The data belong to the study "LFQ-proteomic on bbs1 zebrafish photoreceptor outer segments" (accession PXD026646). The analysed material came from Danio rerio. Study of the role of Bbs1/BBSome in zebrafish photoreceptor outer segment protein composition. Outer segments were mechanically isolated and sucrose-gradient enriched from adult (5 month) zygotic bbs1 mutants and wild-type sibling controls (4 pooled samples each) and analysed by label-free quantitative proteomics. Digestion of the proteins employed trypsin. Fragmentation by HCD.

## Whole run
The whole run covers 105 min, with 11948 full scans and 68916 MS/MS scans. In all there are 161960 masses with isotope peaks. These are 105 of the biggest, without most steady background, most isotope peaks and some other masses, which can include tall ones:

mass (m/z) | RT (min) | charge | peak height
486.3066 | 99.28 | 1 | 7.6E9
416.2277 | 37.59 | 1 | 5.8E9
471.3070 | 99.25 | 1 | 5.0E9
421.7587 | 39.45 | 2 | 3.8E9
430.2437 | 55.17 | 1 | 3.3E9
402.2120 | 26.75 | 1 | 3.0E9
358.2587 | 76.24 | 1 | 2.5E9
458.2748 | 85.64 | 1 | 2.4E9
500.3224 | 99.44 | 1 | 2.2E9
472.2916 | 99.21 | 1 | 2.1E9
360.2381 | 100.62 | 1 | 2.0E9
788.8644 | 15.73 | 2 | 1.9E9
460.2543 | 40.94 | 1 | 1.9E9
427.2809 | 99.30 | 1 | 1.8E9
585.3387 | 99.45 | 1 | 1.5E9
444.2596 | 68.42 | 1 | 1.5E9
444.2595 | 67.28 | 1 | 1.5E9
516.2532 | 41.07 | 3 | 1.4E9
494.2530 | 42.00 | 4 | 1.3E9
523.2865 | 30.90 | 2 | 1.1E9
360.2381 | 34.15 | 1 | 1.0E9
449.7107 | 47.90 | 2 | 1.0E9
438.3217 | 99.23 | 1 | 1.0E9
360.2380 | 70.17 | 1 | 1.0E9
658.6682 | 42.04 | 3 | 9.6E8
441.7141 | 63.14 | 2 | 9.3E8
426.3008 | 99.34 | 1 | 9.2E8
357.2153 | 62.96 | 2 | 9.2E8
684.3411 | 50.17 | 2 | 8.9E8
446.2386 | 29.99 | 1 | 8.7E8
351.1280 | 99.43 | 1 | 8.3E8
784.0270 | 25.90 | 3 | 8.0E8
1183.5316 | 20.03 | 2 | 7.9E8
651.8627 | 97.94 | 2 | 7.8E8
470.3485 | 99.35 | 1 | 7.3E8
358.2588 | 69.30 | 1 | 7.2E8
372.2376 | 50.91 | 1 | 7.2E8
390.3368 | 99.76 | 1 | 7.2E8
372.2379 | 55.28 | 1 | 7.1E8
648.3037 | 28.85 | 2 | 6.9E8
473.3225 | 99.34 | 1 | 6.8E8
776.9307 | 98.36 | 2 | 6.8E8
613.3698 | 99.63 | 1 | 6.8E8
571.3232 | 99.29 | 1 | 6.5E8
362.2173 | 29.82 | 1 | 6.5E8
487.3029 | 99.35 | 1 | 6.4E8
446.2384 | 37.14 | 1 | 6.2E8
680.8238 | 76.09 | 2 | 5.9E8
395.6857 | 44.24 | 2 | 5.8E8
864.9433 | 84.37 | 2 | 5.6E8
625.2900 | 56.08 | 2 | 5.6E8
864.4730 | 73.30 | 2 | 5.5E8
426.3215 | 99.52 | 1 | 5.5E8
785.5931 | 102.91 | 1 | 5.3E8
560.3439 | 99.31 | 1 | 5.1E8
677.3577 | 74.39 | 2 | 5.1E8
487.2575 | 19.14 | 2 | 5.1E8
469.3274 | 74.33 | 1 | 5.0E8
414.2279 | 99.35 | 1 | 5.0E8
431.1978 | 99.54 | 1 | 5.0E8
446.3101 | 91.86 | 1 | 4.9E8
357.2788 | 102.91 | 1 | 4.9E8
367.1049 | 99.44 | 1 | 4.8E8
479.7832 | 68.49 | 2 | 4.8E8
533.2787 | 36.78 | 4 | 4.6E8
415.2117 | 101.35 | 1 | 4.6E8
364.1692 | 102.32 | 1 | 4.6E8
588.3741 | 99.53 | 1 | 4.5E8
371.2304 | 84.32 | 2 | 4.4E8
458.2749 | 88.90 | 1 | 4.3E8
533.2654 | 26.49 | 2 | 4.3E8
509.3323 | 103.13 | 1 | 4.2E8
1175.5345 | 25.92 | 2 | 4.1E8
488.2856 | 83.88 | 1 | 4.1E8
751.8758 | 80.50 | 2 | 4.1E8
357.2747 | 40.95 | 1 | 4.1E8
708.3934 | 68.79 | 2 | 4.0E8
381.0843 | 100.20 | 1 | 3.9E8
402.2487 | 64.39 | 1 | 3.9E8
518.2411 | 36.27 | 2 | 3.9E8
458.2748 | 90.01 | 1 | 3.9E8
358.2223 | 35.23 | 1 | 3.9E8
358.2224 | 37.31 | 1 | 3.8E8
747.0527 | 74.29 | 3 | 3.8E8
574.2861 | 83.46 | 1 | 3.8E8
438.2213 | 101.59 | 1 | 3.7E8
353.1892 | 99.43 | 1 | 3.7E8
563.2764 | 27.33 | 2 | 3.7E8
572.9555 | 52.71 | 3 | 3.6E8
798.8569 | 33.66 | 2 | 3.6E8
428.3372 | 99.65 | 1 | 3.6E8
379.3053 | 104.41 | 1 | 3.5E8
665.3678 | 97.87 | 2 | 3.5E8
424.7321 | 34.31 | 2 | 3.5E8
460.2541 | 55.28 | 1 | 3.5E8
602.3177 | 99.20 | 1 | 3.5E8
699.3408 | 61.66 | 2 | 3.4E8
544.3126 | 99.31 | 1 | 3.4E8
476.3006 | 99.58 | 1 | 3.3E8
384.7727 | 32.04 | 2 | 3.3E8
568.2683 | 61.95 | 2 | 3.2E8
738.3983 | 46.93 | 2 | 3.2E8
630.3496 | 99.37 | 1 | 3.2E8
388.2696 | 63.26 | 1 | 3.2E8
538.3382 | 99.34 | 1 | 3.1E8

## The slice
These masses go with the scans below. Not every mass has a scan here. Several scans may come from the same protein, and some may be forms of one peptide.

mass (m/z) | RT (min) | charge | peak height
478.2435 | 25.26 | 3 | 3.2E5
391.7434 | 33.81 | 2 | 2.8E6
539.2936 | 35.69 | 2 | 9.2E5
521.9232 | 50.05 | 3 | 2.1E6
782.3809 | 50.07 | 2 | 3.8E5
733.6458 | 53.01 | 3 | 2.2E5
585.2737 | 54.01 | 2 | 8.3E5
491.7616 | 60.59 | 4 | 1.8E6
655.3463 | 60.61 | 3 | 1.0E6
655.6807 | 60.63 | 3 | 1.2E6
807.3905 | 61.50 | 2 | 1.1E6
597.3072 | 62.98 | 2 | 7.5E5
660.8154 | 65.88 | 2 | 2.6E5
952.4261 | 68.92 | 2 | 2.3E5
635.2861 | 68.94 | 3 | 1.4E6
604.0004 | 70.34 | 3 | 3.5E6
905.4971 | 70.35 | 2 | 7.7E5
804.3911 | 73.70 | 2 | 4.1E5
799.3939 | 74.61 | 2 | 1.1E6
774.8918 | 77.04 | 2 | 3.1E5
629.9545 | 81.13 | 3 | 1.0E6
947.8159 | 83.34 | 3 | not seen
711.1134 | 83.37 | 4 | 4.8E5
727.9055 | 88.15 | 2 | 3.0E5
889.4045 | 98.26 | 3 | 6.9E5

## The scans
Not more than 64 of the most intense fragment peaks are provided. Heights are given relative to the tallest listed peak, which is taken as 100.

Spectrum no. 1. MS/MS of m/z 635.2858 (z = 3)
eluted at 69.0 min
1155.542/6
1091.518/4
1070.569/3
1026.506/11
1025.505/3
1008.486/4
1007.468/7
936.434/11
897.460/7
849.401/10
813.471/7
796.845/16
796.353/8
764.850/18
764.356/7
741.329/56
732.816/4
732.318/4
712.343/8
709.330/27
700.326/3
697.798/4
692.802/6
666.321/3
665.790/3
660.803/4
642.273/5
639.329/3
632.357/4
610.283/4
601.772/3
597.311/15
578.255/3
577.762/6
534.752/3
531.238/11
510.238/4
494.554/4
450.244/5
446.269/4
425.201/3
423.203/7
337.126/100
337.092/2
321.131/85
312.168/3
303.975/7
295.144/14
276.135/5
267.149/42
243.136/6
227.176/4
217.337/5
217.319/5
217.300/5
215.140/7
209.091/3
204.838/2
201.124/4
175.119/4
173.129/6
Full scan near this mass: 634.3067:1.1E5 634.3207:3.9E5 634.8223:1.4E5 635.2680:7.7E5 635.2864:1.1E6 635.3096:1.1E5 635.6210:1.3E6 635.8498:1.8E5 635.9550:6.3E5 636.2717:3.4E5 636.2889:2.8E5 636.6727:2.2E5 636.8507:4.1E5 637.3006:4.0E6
Suggested sequence: FFQPTEM[+15.9949]ASHDFFQR [99%]
Protein: AP-2 complex subunit alpha (ap2a1, A0AB32TP30)
Annotated peaks: 175.119 y1+ | 267.149 a2+ | 295.144 b2+ | 423.203 b3+ | 425.201 y6++ | 450.244 y3+ | 494.554 y12+++ | 577.762 y9++ | 597.311 y4+ | 610.283 y10-CH4SO++ | 642.273 y10++ | 660.803 y11-CH4SO++ | 692.802 y11++ | 709.330 y12-CH4SO++ | 712.343 y5+ | 732.318 y12-H2O++ | 732.816 y12-NH3++ | 741.329 y12++ | 796.353 y13-H2O++ | 796.845 y13-NH3++ | 849.401 y6+ | 936.434 y7+ | 1007.468 y8+

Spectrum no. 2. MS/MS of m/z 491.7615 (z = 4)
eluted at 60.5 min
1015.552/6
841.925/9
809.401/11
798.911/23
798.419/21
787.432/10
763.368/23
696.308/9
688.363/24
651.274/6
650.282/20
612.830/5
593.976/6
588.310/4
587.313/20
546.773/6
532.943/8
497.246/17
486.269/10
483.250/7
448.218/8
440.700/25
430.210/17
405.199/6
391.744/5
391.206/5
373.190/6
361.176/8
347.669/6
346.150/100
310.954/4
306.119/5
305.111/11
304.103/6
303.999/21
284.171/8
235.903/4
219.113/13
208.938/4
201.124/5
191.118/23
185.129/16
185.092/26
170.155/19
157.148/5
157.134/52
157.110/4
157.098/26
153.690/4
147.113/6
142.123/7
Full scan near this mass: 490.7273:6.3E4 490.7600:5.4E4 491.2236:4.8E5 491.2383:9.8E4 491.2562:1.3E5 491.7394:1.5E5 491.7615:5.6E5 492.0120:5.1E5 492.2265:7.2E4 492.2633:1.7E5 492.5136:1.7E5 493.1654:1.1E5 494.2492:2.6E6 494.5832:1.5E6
Suggested sequence: AIPSPFQHADIVTTTTHK [99%]
Protein: glycine hydroxymethyltransferase (shmt2, A9LDD9)
Annotated peaks: 147.113 y1+ | 157.134 a2+ | 185.129 b2+ | 284.171 y2+ | 373.190 internal-PFQ | 405.199 internal-TTTT | 486.269 y4+ | 587.313 y5+ | 593.976 y16+++ | 688.363 y6+ | 696.308 internal-PFQHAD | 787.432 y7+ | 798.419 y14++ | 841.925 y15++ | 1015.552 y9+

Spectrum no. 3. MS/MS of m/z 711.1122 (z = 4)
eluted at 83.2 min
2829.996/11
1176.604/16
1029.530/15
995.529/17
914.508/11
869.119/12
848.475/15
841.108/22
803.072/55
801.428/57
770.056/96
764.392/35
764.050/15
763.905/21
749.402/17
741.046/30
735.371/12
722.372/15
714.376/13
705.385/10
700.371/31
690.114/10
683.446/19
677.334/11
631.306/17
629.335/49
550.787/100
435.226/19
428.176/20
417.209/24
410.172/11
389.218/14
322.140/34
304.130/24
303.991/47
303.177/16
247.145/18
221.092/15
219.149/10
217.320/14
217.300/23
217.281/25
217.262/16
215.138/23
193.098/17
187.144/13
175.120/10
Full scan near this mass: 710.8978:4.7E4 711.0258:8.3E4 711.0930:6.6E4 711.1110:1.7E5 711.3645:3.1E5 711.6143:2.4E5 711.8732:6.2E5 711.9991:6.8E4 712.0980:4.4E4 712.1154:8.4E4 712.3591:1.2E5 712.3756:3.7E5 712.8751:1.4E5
Suggested sequence: GYTLVSGGTDNHLVLVDLRPQGMDGAR [90%]
Protein: glycine hydroxymethyltransferase (shmt2, A9LDD9)
Annotated peaks: 175.120 y1+ | 187.144 internal-TL-CO | 193.098 a2+ | 215.138 internal-TL | 221.092 b2+ | 303.177 y3+ | 304.130 b3-H2O+ | 322.140 b3+ | 417.209 b4-H2O+ | 435.226 b4+ | 550.787 y10++ | 714.376 y13++ | 735.371 b8+ | 741.046 y21+++ | 763.905 y14++ | 764.392 b15++ | 770.056 y22+++ | 803.072 y23+++
Probably mixed in: VFFDLTAGGSPVGR (2+, m/z 711.87): 247.145 b2+ | 629.335 y7+ | 700.371 y8+ | 801.428 y9+ | 914.508 y10+ | 1029.530 y11+ | 1176.604 y12+

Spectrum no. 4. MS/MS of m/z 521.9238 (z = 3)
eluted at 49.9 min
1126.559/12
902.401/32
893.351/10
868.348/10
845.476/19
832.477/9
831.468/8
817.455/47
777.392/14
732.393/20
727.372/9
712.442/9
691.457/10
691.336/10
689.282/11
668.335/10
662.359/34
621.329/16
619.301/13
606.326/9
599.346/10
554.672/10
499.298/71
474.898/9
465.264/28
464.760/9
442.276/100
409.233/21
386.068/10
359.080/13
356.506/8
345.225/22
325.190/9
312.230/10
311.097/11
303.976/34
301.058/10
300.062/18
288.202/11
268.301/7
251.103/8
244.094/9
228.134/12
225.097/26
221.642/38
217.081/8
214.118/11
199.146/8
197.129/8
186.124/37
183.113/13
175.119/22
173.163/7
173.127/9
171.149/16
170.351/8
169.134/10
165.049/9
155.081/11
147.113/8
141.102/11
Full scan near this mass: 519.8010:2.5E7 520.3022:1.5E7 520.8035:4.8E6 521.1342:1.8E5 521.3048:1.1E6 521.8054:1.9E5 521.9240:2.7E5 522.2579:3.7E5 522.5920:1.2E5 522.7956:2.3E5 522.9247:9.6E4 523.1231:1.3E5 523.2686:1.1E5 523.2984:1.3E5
Suggested sequence: NVSHTFTDYGPGLR [99%]
Protein: F-box only protein 2 (fbxo2, B0BLX4)
Annotated peaks: 175.119 y1+ | 186.124 a2+ | 214.118 b2+ | 221.642 y4++ | 288.202 y2+ | 345.225 y3+ | 442.276 y4+ | 499.298 y5+ | 662.359 y6+ | 777.392 y7+ | 902.401 b8+ | 1126.559 y10+

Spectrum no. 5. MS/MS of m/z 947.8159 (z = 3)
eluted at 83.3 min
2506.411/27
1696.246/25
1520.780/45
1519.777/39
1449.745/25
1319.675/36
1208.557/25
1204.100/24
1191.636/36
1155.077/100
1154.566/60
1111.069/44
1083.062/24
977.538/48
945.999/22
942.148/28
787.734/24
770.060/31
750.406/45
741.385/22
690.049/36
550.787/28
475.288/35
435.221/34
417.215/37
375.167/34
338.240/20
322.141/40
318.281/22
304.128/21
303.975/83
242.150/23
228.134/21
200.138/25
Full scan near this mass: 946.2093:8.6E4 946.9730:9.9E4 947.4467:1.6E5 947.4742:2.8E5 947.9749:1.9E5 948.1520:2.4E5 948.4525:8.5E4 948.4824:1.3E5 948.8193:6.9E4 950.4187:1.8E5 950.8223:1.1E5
Same neutral mass as scan 3, at another charge and at about the same time. The peaks in common include that scan's b3+, b4+ and y10++.
Suggested sequence: GYTLVSGGTDNHLVLVDLRPQGMDGAR [60%]
Protein: glycine hydroxymethyltransferase (shmt2, A9LDD9), if the peptide is right
Annotated peaks: 304.128 b3-H2O+ | 322.141 b3+ | 417.215 b4-H2O+ | 435.221 b4+ | 550.787 y10++ | 942.148 precursor-NH3+++ | 945.999 y17++ | 1111.069 y21++ | 1154.566 y22++ | 1155.077 y22++ isotope | 1204.100 y23++
Probably mixed in: NLM[+15.9949]AEENVNIFQSLQK (2+, m/z 947.47): 228.134 b2+ | 375.167 b3+ | 475.288 y4+ | 977.538 y8+ | 1519.777 y13+

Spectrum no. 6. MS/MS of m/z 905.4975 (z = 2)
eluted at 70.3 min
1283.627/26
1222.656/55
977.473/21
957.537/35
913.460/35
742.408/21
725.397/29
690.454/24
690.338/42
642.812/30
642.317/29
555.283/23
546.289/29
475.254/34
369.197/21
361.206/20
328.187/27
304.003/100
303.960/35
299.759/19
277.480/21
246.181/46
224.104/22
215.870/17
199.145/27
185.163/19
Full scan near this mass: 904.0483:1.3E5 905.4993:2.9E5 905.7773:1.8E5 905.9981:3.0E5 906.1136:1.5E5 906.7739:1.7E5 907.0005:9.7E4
Suggested sequence: VVEFIHQGIQIGQDVK [99%]
Protein: glycine hydroxymethyltransferase (shmt2, A9LDD9)
Annotated peaks: 199.145 b2+ | 246.181 y2+ | 328.187 b3+ | 361.206 y3+ | 475.254 b4+ | 546.289 y5+ | 725.397 b6+ | 957.537 y9+ | 1222.656 y11+

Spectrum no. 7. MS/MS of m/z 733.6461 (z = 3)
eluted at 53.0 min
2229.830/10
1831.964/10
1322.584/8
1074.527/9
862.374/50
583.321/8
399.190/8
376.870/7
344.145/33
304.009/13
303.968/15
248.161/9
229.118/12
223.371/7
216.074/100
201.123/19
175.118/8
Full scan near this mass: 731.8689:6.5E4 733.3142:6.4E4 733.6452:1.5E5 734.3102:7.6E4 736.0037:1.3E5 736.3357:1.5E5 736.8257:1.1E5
Suggested sequence: VEDMPGDC[+57.0215]GYAHNDEFITK as its M+1 isotope [90%]
Protein: F-box only protein 2 (fbxo2, B0BLX4)
Annotated peaks: 201.123 a2+ | 229.118 b2+ | 248.161 y2+ | 344.145 b3+ | 862.374 y15++ | 1074.527 y9+

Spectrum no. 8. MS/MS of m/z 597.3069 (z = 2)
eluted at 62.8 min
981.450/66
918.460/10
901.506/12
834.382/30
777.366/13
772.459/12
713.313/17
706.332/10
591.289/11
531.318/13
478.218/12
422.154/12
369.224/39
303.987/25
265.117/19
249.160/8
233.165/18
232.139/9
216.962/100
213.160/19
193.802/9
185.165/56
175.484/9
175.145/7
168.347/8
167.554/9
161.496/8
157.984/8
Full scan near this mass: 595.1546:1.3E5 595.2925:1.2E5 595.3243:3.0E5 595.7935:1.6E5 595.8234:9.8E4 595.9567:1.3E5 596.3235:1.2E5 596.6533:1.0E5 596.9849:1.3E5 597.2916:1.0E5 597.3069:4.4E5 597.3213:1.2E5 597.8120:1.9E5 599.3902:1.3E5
Suggested sequence: LVFGADLSEDK [99%]
Protein: Succinate dehydrogenase assembly factor 3, mitochondrial (sdhaf3, Q5XIY4)
Annotated peaks: 185.165 a2+ | 213.160 b2+ | 478.218 y4+ | 591.289 y5+ | 706.332 y6+ | 777.366 y7+ | 834.382 y8+ | 981.450 y9+

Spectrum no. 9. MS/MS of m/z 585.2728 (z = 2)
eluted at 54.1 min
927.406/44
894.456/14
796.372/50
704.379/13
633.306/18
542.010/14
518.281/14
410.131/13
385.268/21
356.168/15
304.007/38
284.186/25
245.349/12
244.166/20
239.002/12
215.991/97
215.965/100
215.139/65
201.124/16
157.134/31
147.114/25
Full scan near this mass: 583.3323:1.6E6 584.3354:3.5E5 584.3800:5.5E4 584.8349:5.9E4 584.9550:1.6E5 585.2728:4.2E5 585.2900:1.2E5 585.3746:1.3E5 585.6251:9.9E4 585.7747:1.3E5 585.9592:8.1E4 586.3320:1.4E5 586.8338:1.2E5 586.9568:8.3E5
Suggested sequence: EIMYDLEEK [99%]
Protein: glycine hydroxymethyltransferase (shmt2, A9LDD9)
Annotated peaks: 147.114 y1+ | 215.139 a2+ | 356.168 b3-H2O+ | 518.281 y4+ | 633.306 y5+ | 796.372 y6+ | 927.406 y7+

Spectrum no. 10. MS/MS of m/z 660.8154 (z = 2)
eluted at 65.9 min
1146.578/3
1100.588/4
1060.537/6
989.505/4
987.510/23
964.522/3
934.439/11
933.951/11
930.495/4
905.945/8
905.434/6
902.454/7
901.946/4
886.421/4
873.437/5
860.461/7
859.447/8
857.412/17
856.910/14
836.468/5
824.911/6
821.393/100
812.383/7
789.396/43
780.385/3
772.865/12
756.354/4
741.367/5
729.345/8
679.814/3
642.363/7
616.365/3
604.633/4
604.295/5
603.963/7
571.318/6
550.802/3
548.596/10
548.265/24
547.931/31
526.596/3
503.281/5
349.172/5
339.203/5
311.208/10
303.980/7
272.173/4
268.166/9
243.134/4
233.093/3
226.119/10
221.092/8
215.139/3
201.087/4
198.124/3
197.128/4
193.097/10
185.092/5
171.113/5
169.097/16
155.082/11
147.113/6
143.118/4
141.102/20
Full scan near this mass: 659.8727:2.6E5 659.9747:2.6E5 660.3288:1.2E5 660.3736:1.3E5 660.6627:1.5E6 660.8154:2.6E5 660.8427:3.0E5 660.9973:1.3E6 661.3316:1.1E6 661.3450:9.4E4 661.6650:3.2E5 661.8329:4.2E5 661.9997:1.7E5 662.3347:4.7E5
Suggested sequence: EMAEAFAGEIPR [90%]
Protein: AP-2 complex subunit alpha (ap2a1, A0AB32TP30)
Annotated peaks: 233.093 a2+ | 272.173 y2+ | 571.318 y5+ | 642.363 y6+ | 860.461 y8+ | 989.505 y9+ | 1060.537 y10+
Probably mixed in: GYIGADQLGDALK (2+, m/z 660.84): 147.113 y1+ | 221.092 b2+ | 503.281 y5+ | 616.365 y6+ | 859.447 y8+ | 987.510 y10+ | 1100.588 y11+

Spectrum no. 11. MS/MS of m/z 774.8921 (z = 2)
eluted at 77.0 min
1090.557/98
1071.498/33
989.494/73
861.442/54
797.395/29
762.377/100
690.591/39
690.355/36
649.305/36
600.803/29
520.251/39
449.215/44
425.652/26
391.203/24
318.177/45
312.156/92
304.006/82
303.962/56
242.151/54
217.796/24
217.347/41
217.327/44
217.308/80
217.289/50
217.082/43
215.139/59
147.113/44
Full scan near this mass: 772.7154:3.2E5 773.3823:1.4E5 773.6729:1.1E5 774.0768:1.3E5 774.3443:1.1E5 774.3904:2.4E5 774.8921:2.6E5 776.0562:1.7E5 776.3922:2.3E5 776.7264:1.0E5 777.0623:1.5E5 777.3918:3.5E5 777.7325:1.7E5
Suggested sequence: DTLQTQVLEAMGNK as its M+1 isotope [99%]
Protein: Succinate dehydrogenase assembly factor 3, mitochondrial (sdhaf3, Q5XIY4)
Annotated peaks: 147.113 y1+ | 215.139 internal-TL | 217.082 b2+ | 242.151 internal-LQ | 312.156 b3-H2O+ | 318.177 y3+ | 449.215 y4+ | 520.251 y5+ | 600.803 y11-H2O++ | 649.305 y6+ | 762.377 y7+ | 861.442 y8+ | 989.494 y9+ | 1090.557 y10+

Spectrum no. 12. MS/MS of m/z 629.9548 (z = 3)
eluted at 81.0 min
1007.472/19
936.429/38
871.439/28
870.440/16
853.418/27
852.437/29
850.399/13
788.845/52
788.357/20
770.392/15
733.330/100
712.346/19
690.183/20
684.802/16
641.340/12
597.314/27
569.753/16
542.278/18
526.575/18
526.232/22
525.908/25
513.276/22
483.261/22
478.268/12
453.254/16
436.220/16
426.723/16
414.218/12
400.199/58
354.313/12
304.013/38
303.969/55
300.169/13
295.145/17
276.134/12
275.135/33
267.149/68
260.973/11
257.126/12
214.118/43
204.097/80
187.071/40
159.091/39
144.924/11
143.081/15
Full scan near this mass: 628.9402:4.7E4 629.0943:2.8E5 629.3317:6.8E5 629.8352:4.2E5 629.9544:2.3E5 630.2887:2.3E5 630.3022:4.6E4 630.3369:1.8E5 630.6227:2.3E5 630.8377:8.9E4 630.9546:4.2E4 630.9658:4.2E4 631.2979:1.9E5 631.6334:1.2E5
Compared with scan 1, the neutral mass is about 15.99 Da lighter. Shared peaks include scan 1's b2+, y4+, y5+, y7+ and y8+. Shifted by that mass, divided by the ion's charge: scan 1's y9++ to 569.753, y11++ to 684.802, y12++ to 733.330.
Suggested sequence: FFQPTEMASHDFFQR [99%]
Protein: AP-2 complex subunit alpha (ap2a1, A0AB32TP30)
Annotated peaks: 267.149 a2+ | 295.145 b2+ | 569.753 y9++ | 597.314 y4+ | 684.802 y11++ | 712.346 y5+ | 733.330 y12++ | 788.357 y13-H2O++ | 788.845 y13-NH3++ | 936.429 y7+ | 1007.472 y8+

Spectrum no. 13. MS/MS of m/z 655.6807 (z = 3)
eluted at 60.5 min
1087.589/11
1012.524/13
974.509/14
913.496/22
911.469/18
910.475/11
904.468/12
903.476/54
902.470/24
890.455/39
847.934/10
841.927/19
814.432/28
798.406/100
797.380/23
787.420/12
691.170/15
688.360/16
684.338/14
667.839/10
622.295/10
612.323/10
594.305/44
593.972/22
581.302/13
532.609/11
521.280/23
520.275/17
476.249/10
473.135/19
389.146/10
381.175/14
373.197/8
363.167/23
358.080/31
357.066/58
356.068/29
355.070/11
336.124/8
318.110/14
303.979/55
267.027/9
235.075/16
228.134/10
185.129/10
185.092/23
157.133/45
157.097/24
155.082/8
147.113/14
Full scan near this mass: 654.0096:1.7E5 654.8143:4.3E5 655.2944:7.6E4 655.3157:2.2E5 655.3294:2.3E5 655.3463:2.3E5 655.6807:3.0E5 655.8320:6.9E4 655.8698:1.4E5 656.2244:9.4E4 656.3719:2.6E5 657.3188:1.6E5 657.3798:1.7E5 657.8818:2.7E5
Suggested sequence: AIPSPFQHADIVTTTTHK as its M+1 isotope [90%]
Protein: glycine hydroxymethyltransferase (shmt2, A9LDD9)
Annotated peaks: 147.113 y1+ | 157.133 a2+ | 185.129 b2+ | 593.972 y16+++ | 594.305 y16+++ isotope | 612.323 y11++ | 667.839 y12-NH3++ | 688.360 y6+ | 798.406 y14++ | 841.927 y15++ | 890.455 y16++

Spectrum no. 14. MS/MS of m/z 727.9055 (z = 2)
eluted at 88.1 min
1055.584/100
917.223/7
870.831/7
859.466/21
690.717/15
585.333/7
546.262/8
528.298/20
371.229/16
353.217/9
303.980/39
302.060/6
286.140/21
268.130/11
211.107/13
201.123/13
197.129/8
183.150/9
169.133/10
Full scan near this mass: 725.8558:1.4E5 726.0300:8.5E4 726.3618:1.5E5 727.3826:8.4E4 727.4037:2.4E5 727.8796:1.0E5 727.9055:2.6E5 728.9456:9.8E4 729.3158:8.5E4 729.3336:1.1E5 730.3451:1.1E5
Suggested sequence: EVGLPVSLIQDAGR as its M+1 isotope [90%]
Protein: Peptidyl-tRNA hydrolase 2, mitochondrial isoform X1 (ptrh2, A0AC58GKN0)
Annotated peaks: 169.133 internal-PV-CO | 197.129 internal-PV | 201.123 a2+ | 211.107 b2-H2O+ | 268.130 b3-H2O+ | 286.140 b3+ | 528.298 y10++ | 546.262 y5+ | 859.466 y8+ | 1055.584 y10+

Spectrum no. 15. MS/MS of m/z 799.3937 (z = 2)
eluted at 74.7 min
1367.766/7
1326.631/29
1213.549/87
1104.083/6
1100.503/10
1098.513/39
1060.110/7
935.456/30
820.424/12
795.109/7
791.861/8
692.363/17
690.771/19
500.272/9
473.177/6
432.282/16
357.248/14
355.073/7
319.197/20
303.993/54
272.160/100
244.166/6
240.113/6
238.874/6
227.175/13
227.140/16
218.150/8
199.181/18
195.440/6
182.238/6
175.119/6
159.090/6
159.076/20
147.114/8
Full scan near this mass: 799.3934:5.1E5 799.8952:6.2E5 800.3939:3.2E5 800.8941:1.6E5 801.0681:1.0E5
Suggested sequence: TGLIDYDQMELTAK [99%]
Protein: glycine hydroxymethyltransferase (shmt2, A9LDD9)
Annotated peaks: 147.114 y1+ | 159.076 b2+ | 199.181 internal-LI-CO | 218.150 y2+ | 227.175 internal-LI | 244.166 a3+ | 272.160 b3+ | 319.197 y3+ | 432.282 y4+ | 500.272 b5+ | 692.363 y6+ | 820.424 y7+ | 935.456 y8+ | 1098.513 y9+ | 1213.549 y10+ | 1326.631 y11+

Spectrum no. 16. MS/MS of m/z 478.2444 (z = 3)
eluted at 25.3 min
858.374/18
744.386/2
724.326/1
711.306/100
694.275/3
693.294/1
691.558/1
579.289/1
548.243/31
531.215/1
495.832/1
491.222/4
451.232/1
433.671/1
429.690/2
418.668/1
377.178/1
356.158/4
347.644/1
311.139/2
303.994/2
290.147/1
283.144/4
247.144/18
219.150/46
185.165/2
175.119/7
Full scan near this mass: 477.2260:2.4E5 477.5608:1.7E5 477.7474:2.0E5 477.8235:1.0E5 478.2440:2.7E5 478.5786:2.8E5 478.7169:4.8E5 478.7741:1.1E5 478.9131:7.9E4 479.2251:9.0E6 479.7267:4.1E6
Suggested sequence: HAELQLQEAHEK [60%]
Protein: Outer dense fiber protein 2 (odf2a, E7F186), if the peptide is right
Annotated peaks: 290.147 b5++ | 451.232 b4+ | 579.289 b5+ | 724.326 y6-NH3+

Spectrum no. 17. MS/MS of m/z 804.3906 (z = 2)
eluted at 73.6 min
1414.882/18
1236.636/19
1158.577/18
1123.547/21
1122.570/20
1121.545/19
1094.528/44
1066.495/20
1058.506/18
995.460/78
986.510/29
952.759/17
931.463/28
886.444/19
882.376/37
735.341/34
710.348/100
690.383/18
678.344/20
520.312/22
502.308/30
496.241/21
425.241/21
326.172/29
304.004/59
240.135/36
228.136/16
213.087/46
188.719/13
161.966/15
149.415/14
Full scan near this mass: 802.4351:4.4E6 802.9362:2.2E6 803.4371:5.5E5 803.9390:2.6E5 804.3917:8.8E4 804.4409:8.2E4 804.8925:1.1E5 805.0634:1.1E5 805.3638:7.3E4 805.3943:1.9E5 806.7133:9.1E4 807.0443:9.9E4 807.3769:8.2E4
Suggested sequence: TSPDLVLM[+15.9949]GEWTSR [90%]
Protein: AP-2 complex subunit alpha (ap2a1, A0AB32TP30)
Annotated peaks: 326.172 internal-PDL | 425.241 internal-PDLV | 496.241 b5-H2O+ | 710.348 y12++ | 735.341 y6+ | 882.376 y7+ | 931.463 y8-CH4SO+ | 995.460 y8+ | 1094.528 y9+

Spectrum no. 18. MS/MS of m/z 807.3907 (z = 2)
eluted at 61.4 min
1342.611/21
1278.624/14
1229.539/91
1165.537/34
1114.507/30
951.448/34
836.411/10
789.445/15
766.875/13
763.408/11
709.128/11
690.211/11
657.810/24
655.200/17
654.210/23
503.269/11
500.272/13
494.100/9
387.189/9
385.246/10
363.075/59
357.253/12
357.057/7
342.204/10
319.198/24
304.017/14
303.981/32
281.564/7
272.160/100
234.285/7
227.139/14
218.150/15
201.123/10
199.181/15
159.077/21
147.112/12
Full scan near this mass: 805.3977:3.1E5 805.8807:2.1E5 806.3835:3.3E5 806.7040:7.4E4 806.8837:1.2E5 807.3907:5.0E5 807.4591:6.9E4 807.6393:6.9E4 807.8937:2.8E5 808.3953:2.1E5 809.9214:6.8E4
Against scan 15, this peptide measures about 15.99 Da heavier. Recurring here: scan 15's b2+, b3+, b5+, y1+, y2+ and y3+. Moved by the same mass: scan 15's y7+ to 836.411, y8+ to 951.448, y9+ to 1114.507, y10+ to 1229.539, y11+ to 1342.611.
Suggested sequence: TGLIDYDQM[+15.9949]ELTAK [99%]
Protein: glycine hydroxymethyltransferase (shmt2, A9LDD9)
Annotated peaks: 147.112 y1+ | 159.077 b2+ | 201.123 y2-NH3+ | 218.150 y2+ | 272.160 b3+ | 319.198 y3+ | 342.204 internal-LID | 357.253 a4+ | 385.246 b4+ | 500.272 b5+ | 836.411 y7+ | 951.448 y8+ | 1114.507 y9+ | 1165.537 y10-CH4SO+ | 1229.539 y10+ | 1278.624 y11-CH4SO+ | 1342.611 y11+

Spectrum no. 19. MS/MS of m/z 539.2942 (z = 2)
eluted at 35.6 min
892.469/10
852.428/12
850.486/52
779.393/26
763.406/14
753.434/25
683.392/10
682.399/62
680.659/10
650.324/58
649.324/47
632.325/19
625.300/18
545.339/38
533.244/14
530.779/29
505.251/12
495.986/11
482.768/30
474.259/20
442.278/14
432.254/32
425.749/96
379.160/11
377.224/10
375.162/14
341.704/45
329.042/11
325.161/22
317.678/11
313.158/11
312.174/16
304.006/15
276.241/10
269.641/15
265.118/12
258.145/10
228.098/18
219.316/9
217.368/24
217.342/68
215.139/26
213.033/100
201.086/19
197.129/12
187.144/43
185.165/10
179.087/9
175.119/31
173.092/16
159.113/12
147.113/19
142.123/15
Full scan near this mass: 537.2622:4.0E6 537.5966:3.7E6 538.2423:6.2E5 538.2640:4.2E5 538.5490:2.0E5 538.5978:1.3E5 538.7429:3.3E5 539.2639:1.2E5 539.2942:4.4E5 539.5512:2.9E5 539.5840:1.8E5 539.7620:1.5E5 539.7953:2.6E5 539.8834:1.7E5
Suggested sequence: [+42.0106]-ANPAHISAVR [99%]
Protein: Succinate dehydrogenase assembly factor 3, mitochondrial (sdhaf3, Q5XIY4)
Annotated peaks: 175.119 y1+ | 228.098 b2+ | 258.145 internal-SAV | 341.704 y6++ | 377.224 y7++ | 379.160 b4-NH3+ | 425.749 y8++ | 432.254 y4+ | 474.259 y9-NH3++ | 482.768 y9++ | 505.251 a5+ | 530.779 precursor-NH3++ | 533.244 b5+ | 545.339 y5+ | 682.399 y6+ | 753.434 y7+ | 850.486 y8+

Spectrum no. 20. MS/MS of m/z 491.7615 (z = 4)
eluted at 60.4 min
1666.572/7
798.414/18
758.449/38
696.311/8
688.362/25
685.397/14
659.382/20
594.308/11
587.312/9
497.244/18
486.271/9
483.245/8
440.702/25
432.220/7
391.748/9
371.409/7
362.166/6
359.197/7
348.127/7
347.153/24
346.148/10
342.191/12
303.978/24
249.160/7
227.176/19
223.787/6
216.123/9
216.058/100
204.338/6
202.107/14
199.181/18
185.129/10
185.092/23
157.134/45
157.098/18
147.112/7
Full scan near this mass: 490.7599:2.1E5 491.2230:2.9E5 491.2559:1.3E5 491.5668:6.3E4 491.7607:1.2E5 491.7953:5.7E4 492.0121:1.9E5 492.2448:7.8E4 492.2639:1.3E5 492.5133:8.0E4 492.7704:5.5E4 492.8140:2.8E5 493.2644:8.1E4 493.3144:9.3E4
The same precursor as scan 2 and at about the same time. Shared peaks include that scan's b2+, y1+, y4+, y5+, y6+ and y14++.
Suggested sequence: AIPSPFQHADIVTTTTHK [90%]
Protein: glycine hydroxymethyltransferase (shmt2, A9LDD9)
Annotated peaks: 147.112 y1+ | 157.134 a2+ | 185.129 b2+ | 486.271 y4+ | 587.312 y5+ | 688.362 y6+ | 696.311 internal-PFQHAD | 798.414 y14++

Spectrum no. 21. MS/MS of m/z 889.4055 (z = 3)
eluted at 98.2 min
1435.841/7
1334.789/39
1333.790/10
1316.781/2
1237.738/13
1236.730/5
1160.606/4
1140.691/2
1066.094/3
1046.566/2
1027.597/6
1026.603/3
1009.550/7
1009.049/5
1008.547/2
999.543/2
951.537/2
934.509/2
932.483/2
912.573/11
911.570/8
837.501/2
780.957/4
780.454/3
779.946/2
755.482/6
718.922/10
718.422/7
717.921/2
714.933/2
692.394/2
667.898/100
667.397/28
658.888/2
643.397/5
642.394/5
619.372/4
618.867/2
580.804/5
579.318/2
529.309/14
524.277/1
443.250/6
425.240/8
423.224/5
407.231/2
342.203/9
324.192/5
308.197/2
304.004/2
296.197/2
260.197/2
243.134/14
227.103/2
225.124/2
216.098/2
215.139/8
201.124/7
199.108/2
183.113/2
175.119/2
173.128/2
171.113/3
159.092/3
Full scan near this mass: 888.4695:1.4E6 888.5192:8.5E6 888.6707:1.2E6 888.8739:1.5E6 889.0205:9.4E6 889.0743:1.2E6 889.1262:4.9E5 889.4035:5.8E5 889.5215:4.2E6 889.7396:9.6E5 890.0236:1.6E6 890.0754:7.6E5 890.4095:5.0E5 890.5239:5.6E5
Suggested sequence: DGSWTGQESLSQDDPEM[+15.9949]WDLLLK [35%]
Protein: glycine hydroxymethyltransferase (shmt2, A9LDD9), if the peptide is right
Annotated peaks: 159.092 imm W | 260.197 y2+ | 580.804 y9++ | 934.509 y7+ | 1160.606 y9+

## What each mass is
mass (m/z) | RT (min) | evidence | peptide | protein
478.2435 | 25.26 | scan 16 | HAELQLQEAHEK (uncertain) | odf2a, if the peptide is right
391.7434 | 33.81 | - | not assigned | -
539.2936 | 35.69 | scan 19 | [+42.0106]-ANPAHISAVR | sdhaf3
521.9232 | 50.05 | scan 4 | NVSHTFTDYGPGLR | fbxo2
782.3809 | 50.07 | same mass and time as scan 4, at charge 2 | NVSHTFTDYGPGLR | fbxo2
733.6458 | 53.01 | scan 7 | VEDMPGDC[+57.0215]GYAHNDEFITK as its M+1 isotope | fbxo2
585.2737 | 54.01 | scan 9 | EIMYDLEEK | shmt2
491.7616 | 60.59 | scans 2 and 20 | AIPSPFQHADIVTTTTHK | shmt2
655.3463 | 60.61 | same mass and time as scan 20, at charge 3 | AIPSPFQHADIVTTTTHK | shmt2
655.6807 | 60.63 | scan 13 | AIPSPFQHADIVTTTTHK as its M+1 isotope | shmt2
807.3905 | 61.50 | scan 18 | TGLIDYDQM[+15.9949]ELTAK | shmt2
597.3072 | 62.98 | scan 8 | LVFGADLSEDK | sdhaf3
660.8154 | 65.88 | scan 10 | EMAEAFAGEIPR | ap2a1
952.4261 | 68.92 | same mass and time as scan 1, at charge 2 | FFQPTEM[+15.9949]ASHDFFQR | ap2a1
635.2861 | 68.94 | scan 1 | FFQPTEM[+15.9949]ASHDFFQR | ap2a1
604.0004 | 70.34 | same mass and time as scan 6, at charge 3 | VVEFIHQGIQIGQDVK | shmt2
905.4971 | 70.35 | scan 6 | VVEFIHQGIQIGQDVK | shmt2
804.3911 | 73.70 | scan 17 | TSPDLVLM[+15.9949]GEWTSR | ap2a1
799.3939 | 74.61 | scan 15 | TGLIDYDQMELTAK | shmt2
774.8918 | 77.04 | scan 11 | DTLQTQVLEAMGNK as its M+1 isotope | sdhaf3
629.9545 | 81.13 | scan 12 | FFQPTEMASHDFFQR | ap2a1
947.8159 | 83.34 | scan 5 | GYTLVSGGTDNHLVLVDLRPQGMDGAR (uncertain) | shmt2, if the peptide is right
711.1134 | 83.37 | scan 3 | GYTLVSGGTDNHLVLVDLRPQGMDGAR | shmt2
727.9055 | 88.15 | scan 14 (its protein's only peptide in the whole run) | EVGLPVSLIQDAGR as its M+1 isotope | ptrh2 (rests on one peptide)
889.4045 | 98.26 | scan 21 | DGSWTGQESLSQDDPEM[+15.9949]WDLLLK (only a guess) | shmt2, if the peptide is right

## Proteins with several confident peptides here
- Scans 1, 10, 12 and 17: 3 peptides of AP-2 complex subunit alpha (ap2a1, A0AB32TP30). These scans cover residues 142-153, 178-191 and 867-881 of its 980 residues.
- Scans 2, 3, 6, 9, 13, 15, 18 and 20: 5 peptides of glycine hydroxymethyltransferase (shmt2, A9LDD9). These scans cover residues 190-203, 252-269, 294-302, 357-383 and 432-447 of its 492 residues. Scans 5 and 21 may belong here too.
- Scans 4 and 7: 2 peptides of F-box only protein 2 (fbxo2, B0BLX4). These scans cover residues 30-48 and 133-146 of its 177 residues.
- Scans 8, 11 and 19: 3 peptides of Succinate dehydrogenase assembly factor 3, mitochondrial (sdhaf3, Q5XIY4). These scans cover residues 2-11, 63-76 and 78-88 of its 123 residues.